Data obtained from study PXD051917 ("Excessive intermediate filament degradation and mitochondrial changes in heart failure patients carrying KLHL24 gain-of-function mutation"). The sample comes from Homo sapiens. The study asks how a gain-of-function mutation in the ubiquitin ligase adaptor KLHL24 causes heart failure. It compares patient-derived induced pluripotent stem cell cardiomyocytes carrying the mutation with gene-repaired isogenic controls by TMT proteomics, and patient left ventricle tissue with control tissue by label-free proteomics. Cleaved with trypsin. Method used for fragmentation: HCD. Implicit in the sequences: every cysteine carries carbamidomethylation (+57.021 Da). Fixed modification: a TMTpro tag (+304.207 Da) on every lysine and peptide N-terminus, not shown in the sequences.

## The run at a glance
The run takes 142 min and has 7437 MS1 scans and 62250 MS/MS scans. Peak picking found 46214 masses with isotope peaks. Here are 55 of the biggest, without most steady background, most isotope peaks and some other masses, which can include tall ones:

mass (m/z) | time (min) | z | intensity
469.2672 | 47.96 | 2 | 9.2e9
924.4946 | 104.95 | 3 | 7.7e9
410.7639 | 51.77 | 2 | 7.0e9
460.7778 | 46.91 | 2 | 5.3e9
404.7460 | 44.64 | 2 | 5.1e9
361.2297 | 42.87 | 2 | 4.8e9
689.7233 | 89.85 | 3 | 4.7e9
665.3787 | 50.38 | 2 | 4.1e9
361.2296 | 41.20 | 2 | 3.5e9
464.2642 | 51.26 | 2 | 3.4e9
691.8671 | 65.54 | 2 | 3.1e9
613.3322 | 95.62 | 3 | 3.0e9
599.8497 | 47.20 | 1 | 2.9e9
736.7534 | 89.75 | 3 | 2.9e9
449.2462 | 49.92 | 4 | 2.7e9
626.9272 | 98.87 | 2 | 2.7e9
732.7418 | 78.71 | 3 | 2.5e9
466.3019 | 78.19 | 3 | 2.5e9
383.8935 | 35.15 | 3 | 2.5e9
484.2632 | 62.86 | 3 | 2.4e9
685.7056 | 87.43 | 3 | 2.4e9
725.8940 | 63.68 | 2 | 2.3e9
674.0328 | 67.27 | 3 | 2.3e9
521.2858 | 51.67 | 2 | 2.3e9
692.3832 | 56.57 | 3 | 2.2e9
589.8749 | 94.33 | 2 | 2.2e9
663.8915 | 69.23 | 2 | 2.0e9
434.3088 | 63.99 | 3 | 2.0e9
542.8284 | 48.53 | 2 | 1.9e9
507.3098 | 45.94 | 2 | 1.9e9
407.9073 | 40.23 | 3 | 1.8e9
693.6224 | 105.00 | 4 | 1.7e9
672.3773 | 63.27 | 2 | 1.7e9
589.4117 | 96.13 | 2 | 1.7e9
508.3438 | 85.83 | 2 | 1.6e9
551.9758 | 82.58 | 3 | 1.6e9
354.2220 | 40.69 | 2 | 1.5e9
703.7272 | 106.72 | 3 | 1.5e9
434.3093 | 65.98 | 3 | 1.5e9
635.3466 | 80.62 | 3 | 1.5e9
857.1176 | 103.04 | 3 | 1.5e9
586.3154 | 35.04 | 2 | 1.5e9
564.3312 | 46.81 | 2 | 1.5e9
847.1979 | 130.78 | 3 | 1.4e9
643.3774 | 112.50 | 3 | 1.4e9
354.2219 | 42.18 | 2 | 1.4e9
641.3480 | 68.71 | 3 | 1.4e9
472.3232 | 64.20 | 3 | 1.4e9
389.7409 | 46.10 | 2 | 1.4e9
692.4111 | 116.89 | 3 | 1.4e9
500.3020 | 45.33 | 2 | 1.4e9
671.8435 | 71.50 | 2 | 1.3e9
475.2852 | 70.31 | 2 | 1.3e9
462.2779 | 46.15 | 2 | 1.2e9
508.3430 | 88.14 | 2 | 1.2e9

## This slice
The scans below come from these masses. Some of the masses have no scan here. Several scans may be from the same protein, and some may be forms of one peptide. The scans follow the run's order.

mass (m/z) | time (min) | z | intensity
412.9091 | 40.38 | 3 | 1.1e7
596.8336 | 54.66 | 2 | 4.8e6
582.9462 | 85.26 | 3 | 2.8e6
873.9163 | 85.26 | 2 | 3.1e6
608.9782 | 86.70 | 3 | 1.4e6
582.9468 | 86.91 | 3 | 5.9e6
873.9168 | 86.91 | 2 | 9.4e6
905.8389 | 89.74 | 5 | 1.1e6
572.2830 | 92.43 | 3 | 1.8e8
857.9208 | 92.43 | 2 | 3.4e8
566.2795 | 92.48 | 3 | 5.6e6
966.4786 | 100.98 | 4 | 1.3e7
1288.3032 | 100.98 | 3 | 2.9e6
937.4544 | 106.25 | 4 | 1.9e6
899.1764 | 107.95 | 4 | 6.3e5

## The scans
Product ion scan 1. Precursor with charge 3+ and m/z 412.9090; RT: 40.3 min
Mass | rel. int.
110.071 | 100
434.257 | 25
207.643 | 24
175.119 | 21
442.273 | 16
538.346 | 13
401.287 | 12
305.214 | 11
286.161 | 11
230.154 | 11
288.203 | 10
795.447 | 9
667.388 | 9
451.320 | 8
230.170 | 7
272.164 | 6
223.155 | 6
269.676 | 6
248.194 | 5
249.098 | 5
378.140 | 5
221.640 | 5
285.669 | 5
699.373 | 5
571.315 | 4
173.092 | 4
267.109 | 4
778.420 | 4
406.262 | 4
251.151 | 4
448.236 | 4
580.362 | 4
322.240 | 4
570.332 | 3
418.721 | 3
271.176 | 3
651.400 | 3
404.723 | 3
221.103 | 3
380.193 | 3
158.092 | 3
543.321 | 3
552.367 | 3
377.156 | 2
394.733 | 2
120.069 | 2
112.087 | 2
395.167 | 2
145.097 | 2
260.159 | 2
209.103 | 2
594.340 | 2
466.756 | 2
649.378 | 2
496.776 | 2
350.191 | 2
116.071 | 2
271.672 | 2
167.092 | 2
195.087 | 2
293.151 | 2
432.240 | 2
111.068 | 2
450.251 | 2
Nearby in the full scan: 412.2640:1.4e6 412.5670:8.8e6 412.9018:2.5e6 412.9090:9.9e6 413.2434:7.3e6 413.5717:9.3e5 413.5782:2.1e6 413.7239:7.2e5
Fragment matches: 175.119 -> y(1) | 288.203 -> y(2) | 401.287 -> y(3) | 538.346 -> y(4) | 269.676 -> y(4)^2+ | 667.388 -> y(5) | 795.447 -> y(6) | 442.273 -> b(1) | 221.640 -> b(1)^2+ | 570.332 -> b(2) | 285.669 -> b(2)^2+ | 699.373 -> b(3) | 350.191 -> b(3)^2+ | 418.721 -> b(4)^2+ | 158.092 -> y(1)-NH3 | 271.176 -> y(2)-NH3 | 649.378 -> y(5)-H2O | 778.420 -> y(6)-NH3 | 223.155 -> int(HI-CO) | 249.098 -> int(EH-H2O) | 251.151 -> int(HI) | 267.109 -> int(EH) | 377.156 -> int(QEH-H2O) | 380.193 -> int(EHI) | 395.167 -> int(QEH) | 110.071 -> imm H | 112.087 -> imm R-NH3 | 305.214 -> tag ion
Putative peptide: HQEHILR (secure)
Source protein: Transcription intermediary factor 1-beta (TRIM28, Q13263)

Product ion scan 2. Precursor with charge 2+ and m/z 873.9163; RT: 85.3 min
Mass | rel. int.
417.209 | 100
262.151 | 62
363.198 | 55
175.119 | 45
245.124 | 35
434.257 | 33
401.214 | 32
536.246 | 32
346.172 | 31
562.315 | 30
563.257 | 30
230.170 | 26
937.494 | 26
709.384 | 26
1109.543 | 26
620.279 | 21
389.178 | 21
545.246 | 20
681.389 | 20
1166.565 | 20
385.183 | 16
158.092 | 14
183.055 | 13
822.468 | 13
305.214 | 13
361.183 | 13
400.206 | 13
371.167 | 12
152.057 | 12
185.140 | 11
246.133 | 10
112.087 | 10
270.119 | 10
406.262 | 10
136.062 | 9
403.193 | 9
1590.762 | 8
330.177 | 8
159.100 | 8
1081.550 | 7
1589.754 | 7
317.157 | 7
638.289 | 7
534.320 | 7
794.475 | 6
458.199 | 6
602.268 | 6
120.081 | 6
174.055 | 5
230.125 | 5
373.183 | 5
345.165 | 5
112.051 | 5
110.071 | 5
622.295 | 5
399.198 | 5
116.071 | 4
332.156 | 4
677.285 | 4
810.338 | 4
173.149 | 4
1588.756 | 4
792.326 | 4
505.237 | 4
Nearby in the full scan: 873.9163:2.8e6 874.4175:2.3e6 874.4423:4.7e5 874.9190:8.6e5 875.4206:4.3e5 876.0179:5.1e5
Fragment matches: 175.119 -> y(1) | 262.151 -> y(2) | 363.198 -> y(3) | 638.289 -> y(5) | 810.338 -> y(7) | 434.257 -> b(1) | 562.315 -> b(2) | 709.384 -> b(3) | 822.468 -> b(4) | 937.494 -> b(5) | 1109.543 -> b(7) | 1166.565 -> b(8) | 158.092 -> y(1)-NH3 | 245.124 -> y(2)-NH3 | 346.172 -> y(3)-NH3 | 563.257 -> y(4)-H2O | 620.279 -> y(5)-H2O | 792.326 -> y(7)-H2O | 406.262 -> a(1) | 534.320 -> a(2) | 681.389 -> a(3) | 794.475 -> a(4) | 1081.550 -> a(7) | 112.087 -> imm R-NH3 | 120.081 -> imm F | 305.214 -> tag ion
Putative peptide: EQFLDGDGW[Dioxidation]TSR (probable)
Source protein: Calreticulin (CALR, P27797)

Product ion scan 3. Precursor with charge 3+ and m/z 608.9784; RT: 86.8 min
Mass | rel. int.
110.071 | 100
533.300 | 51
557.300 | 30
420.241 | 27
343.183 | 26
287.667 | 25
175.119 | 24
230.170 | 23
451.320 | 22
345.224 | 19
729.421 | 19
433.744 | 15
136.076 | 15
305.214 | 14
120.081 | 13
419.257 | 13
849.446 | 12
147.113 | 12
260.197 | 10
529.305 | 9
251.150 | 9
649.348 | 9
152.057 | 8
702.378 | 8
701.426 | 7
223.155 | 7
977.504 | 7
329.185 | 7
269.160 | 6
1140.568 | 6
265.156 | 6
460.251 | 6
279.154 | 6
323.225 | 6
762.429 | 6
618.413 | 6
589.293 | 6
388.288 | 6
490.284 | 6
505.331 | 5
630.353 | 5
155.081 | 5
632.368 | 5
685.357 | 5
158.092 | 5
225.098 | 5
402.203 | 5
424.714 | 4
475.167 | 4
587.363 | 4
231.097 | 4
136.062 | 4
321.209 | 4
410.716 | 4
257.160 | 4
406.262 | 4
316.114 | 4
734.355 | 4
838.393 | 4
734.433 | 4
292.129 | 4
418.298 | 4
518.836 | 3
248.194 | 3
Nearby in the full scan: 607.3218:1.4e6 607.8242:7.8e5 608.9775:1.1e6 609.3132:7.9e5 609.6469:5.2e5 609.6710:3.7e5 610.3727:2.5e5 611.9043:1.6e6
Fragment matches: 175.119 -> y(1) | 345.224 -> y(3) | 460.251 -> y(4) | 589.293 -> y(5) | 702.378 -> y(6) | 849.446 -> y(7) | 977.504 -> y(8) | 1140.568 -> y(9) | 420.241 -> b(1) | 557.300 -> b(2) | 279.154 -> b(2)^2+ | 685.357 -> b(3) | 343.183 -> b(3)^2+ | 424.714 -> b(4)^2+ | 158.092 -> y(1)-NH3 | 257.160 -> y(2)-NH3 | 529.305 -> a(2) | 292.129 -> int(QY) | 316.114 -> int(EDA) | 110.071 -> imm H | 120.081 -> imm F | 136.076 -> imm Y | 305.214 -> tag ion
Putative peptide: DHQYQFLEDAVR (secure)
Source protein: Transcription intermediary factor 1-beta (TRIM28, Q13263)

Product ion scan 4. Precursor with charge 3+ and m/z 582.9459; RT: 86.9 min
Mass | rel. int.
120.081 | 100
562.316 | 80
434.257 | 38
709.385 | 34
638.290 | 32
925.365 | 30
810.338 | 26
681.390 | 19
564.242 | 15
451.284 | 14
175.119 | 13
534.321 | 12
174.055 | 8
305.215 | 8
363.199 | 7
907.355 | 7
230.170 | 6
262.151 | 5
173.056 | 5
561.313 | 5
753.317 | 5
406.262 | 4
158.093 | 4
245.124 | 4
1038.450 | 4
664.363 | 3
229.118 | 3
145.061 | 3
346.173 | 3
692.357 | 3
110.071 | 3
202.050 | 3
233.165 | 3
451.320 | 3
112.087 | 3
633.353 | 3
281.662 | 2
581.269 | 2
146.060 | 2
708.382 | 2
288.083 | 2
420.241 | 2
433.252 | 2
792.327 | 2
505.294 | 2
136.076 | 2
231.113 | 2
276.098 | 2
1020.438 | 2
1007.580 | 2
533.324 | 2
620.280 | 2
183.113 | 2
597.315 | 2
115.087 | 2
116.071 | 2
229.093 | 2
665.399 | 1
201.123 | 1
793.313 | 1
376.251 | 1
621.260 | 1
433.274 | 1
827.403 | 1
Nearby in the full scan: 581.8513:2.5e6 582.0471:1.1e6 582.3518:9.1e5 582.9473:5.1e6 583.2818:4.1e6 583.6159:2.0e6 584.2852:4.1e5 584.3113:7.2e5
Same neutral mass as scan 2, in a different charge state, but 2 min later. Shared peaks include scan 2's b(1), b(2), b(3), y(1), y(2), y(3), y(5) and y(7).
Fragment matches: 175.119 -> y(1) | 262.151 -> y(2) | 363.199 -> y(3) | 581.269 -> y(4) | 638.290 -> y(5) | 753.317 -> y(6) | 810.338 -> y(7) | 925.365 -> y(8) | 1038.450 -> y(9) | 434.257 -> b(1) | 562.316 -> b(2) | 709.385 -> b(3) | 158.093 -> y(1)-NH3 | 245.124 -> y(2)-NH3 | 346.173 -> y(3)-NH3 | 564.242 -> y(4)-NH3 | 620.280 -> y(5)-H2O | 621.260 -> y(5)-NH3 | 792.327 -> y(7)-H2O | 793.313 -> y(7)-NH3 | 907.355 -> y(8)-H2O | 1020.438 -> y(9)-H2O | 692.357 -> b(3)-NH3 | 406.262 -> a(1) | 534.321 -> a(2) | 681.390 -> a(3) | 145.061 -> int(DG-CO) | 173.056 -> int(DG) | 201.123 -> int(LD-CO) | 229.118 -> int(LD) | 276.098 -> int(GW[Dioxidation]) | 288.083 -> int(DGD) | 112.087 -> imm R-NH3 | 120.081 -> imm F | 305.215 -> tag ion
Putative peptide: EQFLDGDGW[Dioxidation]TSR (probable)
Source protein: Calreticulin (CALR, P27797)

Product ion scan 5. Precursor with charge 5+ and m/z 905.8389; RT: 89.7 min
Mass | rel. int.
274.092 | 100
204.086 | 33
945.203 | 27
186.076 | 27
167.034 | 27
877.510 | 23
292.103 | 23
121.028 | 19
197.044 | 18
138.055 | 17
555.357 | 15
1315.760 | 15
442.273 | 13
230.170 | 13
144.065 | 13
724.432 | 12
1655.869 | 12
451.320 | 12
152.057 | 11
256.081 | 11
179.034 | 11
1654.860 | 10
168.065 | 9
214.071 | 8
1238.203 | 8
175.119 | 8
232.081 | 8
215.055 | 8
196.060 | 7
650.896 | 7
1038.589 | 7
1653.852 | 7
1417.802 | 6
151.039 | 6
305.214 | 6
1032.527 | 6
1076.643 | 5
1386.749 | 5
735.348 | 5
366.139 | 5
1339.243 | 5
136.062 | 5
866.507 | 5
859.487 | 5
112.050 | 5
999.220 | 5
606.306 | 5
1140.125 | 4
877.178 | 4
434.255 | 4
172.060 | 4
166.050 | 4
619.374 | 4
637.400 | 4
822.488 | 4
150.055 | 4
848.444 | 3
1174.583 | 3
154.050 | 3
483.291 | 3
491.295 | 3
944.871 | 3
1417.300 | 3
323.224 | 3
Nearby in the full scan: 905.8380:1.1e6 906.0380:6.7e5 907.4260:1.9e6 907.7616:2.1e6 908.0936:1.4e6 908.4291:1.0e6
Fragment matches: none made
Putative peptide: unidentified

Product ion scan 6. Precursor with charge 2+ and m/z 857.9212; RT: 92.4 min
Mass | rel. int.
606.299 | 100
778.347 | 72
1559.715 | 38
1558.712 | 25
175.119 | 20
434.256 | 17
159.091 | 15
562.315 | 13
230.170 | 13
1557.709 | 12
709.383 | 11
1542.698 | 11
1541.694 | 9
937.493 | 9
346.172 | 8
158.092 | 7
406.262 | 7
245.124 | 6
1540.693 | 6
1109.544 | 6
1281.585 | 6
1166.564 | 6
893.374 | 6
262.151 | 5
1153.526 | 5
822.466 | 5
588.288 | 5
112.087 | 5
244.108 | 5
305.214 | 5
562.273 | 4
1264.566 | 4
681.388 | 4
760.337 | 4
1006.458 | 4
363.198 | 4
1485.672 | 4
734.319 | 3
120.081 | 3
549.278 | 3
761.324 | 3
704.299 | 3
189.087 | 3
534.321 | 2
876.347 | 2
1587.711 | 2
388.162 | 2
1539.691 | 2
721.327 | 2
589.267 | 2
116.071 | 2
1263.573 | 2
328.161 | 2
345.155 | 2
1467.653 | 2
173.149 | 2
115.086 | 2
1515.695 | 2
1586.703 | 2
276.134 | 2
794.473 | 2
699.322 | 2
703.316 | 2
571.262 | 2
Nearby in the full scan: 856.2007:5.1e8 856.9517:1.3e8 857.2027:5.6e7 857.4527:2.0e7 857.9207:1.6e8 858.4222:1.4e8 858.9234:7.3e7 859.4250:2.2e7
Relative to scan 4, the neutral mass is about 31.99 Da lighter. Recurring here: that scan's b(1), b(2), b(3), y(1), y(2) and y(3). Moved by the same mass: that scan's y(4) to 549.278, y(5) to 606.299, y(6) to 721.327, y(7) to 778.347, y(8) to 893.374.
Fragment matches: 175.119 -> y(1) | 262.151 -> y(2) | 363.198 -> y(3) | 549.278 -> y(4) | 606.299 -> y(5) | 721.327 -> y(6) | 778.347 -> y(7) | 893.374 -> y(8) | 1006.458 -> y(9) | 1153.526 -> y(10) | 1281.585 -> y(11) | 434.256 -> b(1) | 562.315 -> b(2) | 709.383 -> b(3) | 822.466 -> b(4) | 937.493 -> b(5) | 1109.544 -> b(7) | 1166.564 -> b(8) | 158.092 -> y(1)-NH3 | 245.124 -> y(2)-NH3 | 346.172 -> y(3)-NH3 | 588.288 -> y(5)-H2O | 589.267 -> y(5)-NH3 | 703.316 -> y(6)-H2O | 704.299 -> y(6)-NH3 | 760.337 -> y(7)-H2O | 761.324 -> y(7)-NH3 | 876.347 -> y(8)-NH3 | 1263.573 -> y(11)-H2O | 1264.566 -> y(11)-NH3 | 406.262 -> a(1) | 534.321 -> a(2) | 681.388 -> a(3) | 794.473 -> a(4) | 189.087 -> int(TS) | 244.108 -> int(GW) | 276.134 -> int(QF) | 345.155 -> int(GWT) | 112.087 -> imm R-NH3 | 120.081 -> imm F | 159.091 -> imm W | 305.214 -> tag ion
Putative peptide: EQFLDGDGWTSR (secure)
Source protein: Calreticulin (CALR, P27797)

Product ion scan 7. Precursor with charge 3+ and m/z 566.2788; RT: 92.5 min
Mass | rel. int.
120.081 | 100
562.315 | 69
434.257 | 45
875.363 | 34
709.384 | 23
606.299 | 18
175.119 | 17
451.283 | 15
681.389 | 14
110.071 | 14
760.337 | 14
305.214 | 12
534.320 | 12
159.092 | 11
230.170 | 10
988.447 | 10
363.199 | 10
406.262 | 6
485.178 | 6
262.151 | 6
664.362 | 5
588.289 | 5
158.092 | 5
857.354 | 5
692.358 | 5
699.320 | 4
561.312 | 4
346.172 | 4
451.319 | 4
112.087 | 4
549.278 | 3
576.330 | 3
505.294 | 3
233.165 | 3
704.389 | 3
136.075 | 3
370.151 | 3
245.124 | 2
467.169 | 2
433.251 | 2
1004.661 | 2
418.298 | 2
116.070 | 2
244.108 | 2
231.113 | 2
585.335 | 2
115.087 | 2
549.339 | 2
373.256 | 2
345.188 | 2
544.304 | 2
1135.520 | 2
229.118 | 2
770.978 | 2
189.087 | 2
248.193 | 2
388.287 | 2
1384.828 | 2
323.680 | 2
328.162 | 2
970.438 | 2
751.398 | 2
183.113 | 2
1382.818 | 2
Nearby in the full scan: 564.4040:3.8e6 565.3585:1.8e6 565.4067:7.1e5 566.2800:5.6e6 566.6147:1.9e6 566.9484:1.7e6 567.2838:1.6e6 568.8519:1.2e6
Relative to scan 6, this peptide measures about 18.01 Da lighter. The peaks in common include that scan's b(1), b(2), b(3), y(1), y(2), y(3), y(4) and y(5). Moved by the same mass: scan 6's y(7) to 760.337, y(8) to 875.363, y(9) to 988.447, y(10) to 1135.520.
Fragment matches: 175.119 -> y(1) | 262.151 -> y(2) | 363.199 -> y(3) | 549.278 -> y(4) | 606.299 -> y(5) | 760.337 -> y(7) | 875.363 -> y(8) | 988.447 -> y(9) | 1135.520 -> y(10) | 434.257 -> b(1) | 562.315 -> b(2) | 709.384 -> b(3) | 158.092 -> y(1)-NH3 | 245.124 -> y(2)-NH3 | 345.188 -> y(3)-H2O | 346.172 -> y(3)-NH3 | 588.289 -> y(5)-H2O | 857.354 -> y(8)-H2O | 970.438 -> y(9)-H2O | 544.304 -> b(2)-H2O | 692.358 -> b(3)-NH3 | 406.262 -> a(1) | 534.320 -> a(2) | 681.389 -> a(3) | 189.087 -> int(TS) | 229.118 -> int(LD) | 244.108 -> int(GW) | 112.087 -> imm R-NH3 | 120.081 -> imm F | 159.092 -> imm W | 305.214 -> tag ion
Putative peptide: EQFLDGD[Dehydrated]GWTSR (probable)
Source protein: Calreticulin (CALR, P27797)

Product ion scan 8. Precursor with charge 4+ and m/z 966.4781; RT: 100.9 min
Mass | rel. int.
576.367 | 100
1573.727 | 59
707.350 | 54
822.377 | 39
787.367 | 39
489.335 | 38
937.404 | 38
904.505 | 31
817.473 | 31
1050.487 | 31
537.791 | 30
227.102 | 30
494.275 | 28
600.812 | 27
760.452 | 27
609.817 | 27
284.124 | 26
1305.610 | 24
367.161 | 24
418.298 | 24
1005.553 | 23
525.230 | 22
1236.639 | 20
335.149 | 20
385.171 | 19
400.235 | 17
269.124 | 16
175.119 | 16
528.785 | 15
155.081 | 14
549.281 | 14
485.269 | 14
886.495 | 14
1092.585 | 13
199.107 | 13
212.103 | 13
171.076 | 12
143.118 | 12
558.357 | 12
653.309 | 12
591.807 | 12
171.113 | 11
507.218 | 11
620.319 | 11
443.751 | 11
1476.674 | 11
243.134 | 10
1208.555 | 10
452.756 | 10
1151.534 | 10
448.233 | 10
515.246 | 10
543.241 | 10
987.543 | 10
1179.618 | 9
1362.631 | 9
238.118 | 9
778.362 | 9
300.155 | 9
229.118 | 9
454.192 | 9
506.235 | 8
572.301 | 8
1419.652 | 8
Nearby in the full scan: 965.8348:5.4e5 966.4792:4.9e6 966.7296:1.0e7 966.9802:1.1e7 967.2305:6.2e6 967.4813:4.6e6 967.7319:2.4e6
Fragment matches: 175.119 -> y(1) | 335.149 -> y(2) | 448.233 -> y(3) | 549.281 -> y(4) | 620.319 -> y(5) | 707.350 -> y(6) | 822.377 -> y(7) | 937.404 -> y(8) | 1050.487 -> y(9) | 1151.534 -> y(10) | 1208.555 -> y(11) | 1305.610 -> y(12) | 653.309 -> y(12)^2+ | 1362.631 -> y(13) | 1419.652 -> y(14) | 1476.674 -> y(15) | 1573.727 -> y(16) | 787.367 -> y(16)^2+ | 418.298 -> b(1) | 489.335 -> b(2) | 576.367 -> b(3) | 760.452 -> b(5) | 817.473 -> b(6) | 904.505 -> b(7) | 1005.553 -> b(8) | 1092.585 -> b(9) | 1179.618 -> b(10) | 1236.639 -> b(11) | 778.362 -> y(16)-H2O^2+ | 558.357 -> b(3)-H2O | 886.495 -> b(7)-H2O | 987.543 -> b(8)-H2O | 143.118 -> int(GL-CO) | 155.081 -> int(PG) | 171.113 -> int(GL) | 199.107 -> int(PE-CO) | 212.103 -> int(PGG) | 227.102 -> int(PE) | 229.118 -> int(EV) | 243.134 -> int(LE) | 269.124 -> int(PGGG) | 284.124 -> int(PEG) | 300.155 -> int(GLE) | 385.171 -> int(PEGT) | 543.241 -> int(PEGTSA)
Putative peptide: LASPSGSTSSGLEVVAPEGTSAPGGGPGTLDDSATICR (secure)
Source protein: Transcription intermediary factor 1-beta (TRIM28, Q13263)

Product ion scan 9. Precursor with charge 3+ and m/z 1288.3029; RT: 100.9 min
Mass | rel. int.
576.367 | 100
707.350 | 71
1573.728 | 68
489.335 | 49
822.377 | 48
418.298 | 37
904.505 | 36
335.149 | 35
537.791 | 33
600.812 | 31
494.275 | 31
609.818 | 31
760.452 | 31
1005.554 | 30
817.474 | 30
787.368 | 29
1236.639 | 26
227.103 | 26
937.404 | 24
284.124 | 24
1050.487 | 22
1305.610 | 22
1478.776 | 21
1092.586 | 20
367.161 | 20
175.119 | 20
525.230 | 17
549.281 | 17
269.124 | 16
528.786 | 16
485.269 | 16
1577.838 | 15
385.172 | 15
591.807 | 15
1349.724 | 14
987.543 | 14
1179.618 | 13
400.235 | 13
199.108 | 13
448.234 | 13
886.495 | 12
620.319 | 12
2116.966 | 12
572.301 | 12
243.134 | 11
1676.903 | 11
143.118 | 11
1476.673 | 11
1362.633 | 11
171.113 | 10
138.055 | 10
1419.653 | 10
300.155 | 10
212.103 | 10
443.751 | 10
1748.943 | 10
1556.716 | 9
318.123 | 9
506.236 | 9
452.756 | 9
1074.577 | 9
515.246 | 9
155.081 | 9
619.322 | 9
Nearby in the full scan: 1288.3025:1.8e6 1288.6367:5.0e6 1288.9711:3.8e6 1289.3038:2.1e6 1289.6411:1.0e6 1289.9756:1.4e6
Same neutral mass as scan 8, at another charge and at about the same time. Shared peaks include scan 8's y(8), y(9), y(12), y(13), y(14), y(15), y(16) and y(16)^2+.
Fragment matches: 175.119 -> y(1) | 335.149 -> y(2) | 448.234 -> y(3) | 549.281 -> y(4) | 620.319 -> y(5) | 707.350 -> y(6) | 822.377 -> y(7) | 937.404 -> y(8) | 1050.487 -> y(9) | 1305.610 -> y(12) | 1362.633 -> y(13) | 1419.653 -> y(14) | 1476.673 -> y(15) | 1573.728 -> y(16) | 787.368 -> y(16)^2+ | 418.298 -> b(1) | 489.335 -> b(2) | 576.367 -> b(3) | 760.452 -> b(5) | 817.474 -> b(6) | 904.505 -> b(7) | 1005.554 -> b(8) | 1092.586 -> b(9) | 1179.618 -> b(10) | 1236.639 -> b(11) | 1349.724 -> b(12) | 1478.776 -> b(13) | 1577.838 -> b(14) | 1676.903 -> b(15) | 318.123 -> y(2)-NH3 | 886.495 -> b(7)-H2O | 987.543 -> b(8)-H2O | 1074.577 -> b(9)-H2O | 143.118 -> int(GL-CO) | 155.081 -> int(PG) | 171.113 -> int(GL) | 199.108 -> int(PE-CO) | 212.103 -> int(PGG) | 227.103 -> int(PE) | 243.134 -> int(LE) | 269.124 -> int(PGGG) | 284.124 -> int(PEG) | 300.155 -> int(GLE) | 385.172 -> int(PEGT)
Putative peptide: LASPSGSTSSGLEVVAPEGTSAPGGGPGTLDDSATICR (secure)
Source protein: Transcription intermediary factor 1-beta (TRIM28, Q13263)

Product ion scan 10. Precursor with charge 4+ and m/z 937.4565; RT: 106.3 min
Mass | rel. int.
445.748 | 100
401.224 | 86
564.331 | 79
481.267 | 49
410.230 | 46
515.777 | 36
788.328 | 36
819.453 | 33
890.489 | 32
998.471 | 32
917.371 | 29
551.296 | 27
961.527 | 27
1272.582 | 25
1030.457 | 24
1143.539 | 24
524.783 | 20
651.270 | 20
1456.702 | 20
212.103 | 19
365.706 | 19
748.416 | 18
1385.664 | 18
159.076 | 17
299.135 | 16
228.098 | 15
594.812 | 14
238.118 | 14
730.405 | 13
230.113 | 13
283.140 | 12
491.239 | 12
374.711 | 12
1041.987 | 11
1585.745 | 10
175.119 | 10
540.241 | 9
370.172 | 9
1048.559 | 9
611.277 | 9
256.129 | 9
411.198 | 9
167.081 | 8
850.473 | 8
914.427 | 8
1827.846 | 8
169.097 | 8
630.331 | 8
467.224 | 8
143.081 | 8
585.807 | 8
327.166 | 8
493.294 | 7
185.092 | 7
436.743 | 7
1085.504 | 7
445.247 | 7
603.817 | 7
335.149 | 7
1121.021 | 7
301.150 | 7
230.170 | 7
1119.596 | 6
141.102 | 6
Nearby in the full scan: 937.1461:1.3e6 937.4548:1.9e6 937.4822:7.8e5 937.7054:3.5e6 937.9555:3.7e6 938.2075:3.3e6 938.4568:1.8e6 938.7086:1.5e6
Fragment matches: 175.119 -> y(1) | 335.149 -> y(2) | 491.239 -> y(4) | 651.270 -> y(5) | 788.328 -> y(6) | 917.371 -> y(7) | 1030.457 -> y(8) | 1143.539 -> y(9) | 1272.582 -> y(10) | 1385.664 -> y(11) | 1456.702 -> y(12) | 1585.745 -> y(13) | 1827.846 -> y(17) | 914.427 -> y(17)^2+ | 998.471 -> y(19)^2+ | 1041.987 -> y(20)^2+ | 1085.504 -> y(21)^2+ | 1121.021 -> y(22)^2+ | 493.294 -> b(2) | 564.331 -> b(3) | 748.416 -> b(5) | 819.453 -> b(6) | 890.489 -> b(7) | 961.527 -> b(8) | 1048.559 -> b(9) | 1119.596 -> b(10) | 730.405 -> b(5)-H2O | 141.102 -> int(AP-CO) | 143.081 -> int(AA) | 159.076 -> int(SA) | 167.081 -> int(PS-H2O) | 169.097 -> int(AP) | 185.092 -> int(PS) | 212.103 -> int(SAA-H2O) | 230.113 -> int(SAA) | 238.118 -> int(APS-H2O) | 256.129 -> int(APS) | 283.140 -> int(PAGG) | 301.150 -> int(SAAA) | 327.166 -> int(APSA) | 411.198 -> int(PAGGGA)
Putative peptide: STAPSAAASASASAAASSPAGGGAEALELLEHCGVCR (secure)
Source protein: Transcription intermediary factor 1-beta (TRIM28, Q13263)

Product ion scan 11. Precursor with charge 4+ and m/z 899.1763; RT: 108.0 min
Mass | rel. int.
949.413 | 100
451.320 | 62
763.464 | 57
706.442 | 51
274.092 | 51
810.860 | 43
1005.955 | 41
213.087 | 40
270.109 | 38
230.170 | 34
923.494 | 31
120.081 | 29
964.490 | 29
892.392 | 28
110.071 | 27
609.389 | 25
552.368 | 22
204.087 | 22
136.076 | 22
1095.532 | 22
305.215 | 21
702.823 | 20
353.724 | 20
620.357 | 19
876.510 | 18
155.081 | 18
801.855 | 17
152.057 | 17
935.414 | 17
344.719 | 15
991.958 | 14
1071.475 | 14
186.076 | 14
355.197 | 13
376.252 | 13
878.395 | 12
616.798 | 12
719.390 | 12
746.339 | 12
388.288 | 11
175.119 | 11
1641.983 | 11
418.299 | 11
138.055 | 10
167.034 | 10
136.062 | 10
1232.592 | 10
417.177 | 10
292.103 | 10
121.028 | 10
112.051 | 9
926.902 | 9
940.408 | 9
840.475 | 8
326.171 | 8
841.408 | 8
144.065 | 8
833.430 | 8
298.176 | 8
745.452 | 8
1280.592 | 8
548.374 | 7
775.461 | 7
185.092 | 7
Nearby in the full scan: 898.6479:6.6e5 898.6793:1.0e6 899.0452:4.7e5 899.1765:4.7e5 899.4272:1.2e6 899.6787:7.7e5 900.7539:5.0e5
Fragment matches: 451.320 -> y(1) | 552.368 -> y(2) | 609.389 -> y(3) | 706.442 -> y(4) | 353.724 -> y(4)^2+ | 763.464 -> y(5) | 923.494 -> y(6) | 620.357 -> b(3) | 964.490 -> b(6) | 1095.532 -> b(7) | 1232.592 -> b(8) | 616.798 -> b(8)^2+ | 702.823 -> b(10)^2+ | 746.339 -> b(11)^2+ | 810.860 -> b(12)^2+ | 892.392 -> b(13)^2+ | 949.413 -> b(14)^2+ | 1005.955 -> b(15)^2+ | 1071.475 -> b(16)^2+ | 344.719 -> y(4)-H2O^2+ | 745.452 -> y(5)-H2O | 801.855 -> b(12)-H2O^2+ | 940.408 -> b(14)-H2O^2+ | 155.081 -> int(GP) | 185.092 -> int(PD-CO) | 213.087 -> int(PD) | 270.109 -> int(GPD) | 326.171 -> int(PDI) | 417.177 -> int(FGPD) | 110.071 -> imm H | 120.081 -> imm F | 136.076 -> imm Y | 305.215 -> tag ion
Putative peptide: SLDQTDMHGDSEYNIMFGPDICGPGTK (secure)
Source protein: Calreticulin (CALR, P27797)

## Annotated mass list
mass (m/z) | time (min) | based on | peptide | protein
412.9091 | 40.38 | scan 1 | HQEHILR | TRIM28
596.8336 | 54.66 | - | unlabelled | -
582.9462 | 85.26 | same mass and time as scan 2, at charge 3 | EQFLDGDGW[Dioxidation]TSR | CALR
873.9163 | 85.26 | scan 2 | EQFLDGDGW[Dioxidation]TSR | CALR
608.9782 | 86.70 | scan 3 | DHQYQFLEDAVR | TRIM28
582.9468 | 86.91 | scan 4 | EQFLDGDGW[Dioxidation]TSR | CALR
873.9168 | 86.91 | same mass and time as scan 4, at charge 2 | EQFLDGDGW[Dioxidation]TSR | CALR
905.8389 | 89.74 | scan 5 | unlabelled | -
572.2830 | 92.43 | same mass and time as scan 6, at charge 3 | EQFLDGDGWTSR | CALR
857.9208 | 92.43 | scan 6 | EQFLDGDGWTSR | CALR
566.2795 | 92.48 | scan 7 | EQFLDGD[Dehydrated]GWTSR | CALR
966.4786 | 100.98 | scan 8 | LASPSGSTSSGLEVVAPEGTSAPGGGPGTLDDSATICR | TRIM28
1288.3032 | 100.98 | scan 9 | LASPSGSTSSGLEVVAPEGTSAPGGGPGTLDDSATICR | TRIM28
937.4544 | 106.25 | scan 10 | STAPSAAASASASAAASSPAGGGAEALELLEHCGVCR | TRIM28
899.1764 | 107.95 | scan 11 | SLDQTDMHGDSEYNIMFGPDICGPGTK | CALR

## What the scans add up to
- Scans 1, 3, 8, 9 and 10: 4 peptides of Transcription intermediary factor 1-beta (TRIM28, Q13263). These scans cover residues 33-69, 239-250, 341-347 and 592-629 of its 835 residues.
- Scans 2, 4, 6, 7 and 11: 2 peptides of Calreticulin (CALR, P27797). These scans cover residues 25-36 and 116-142 of its 417 residues.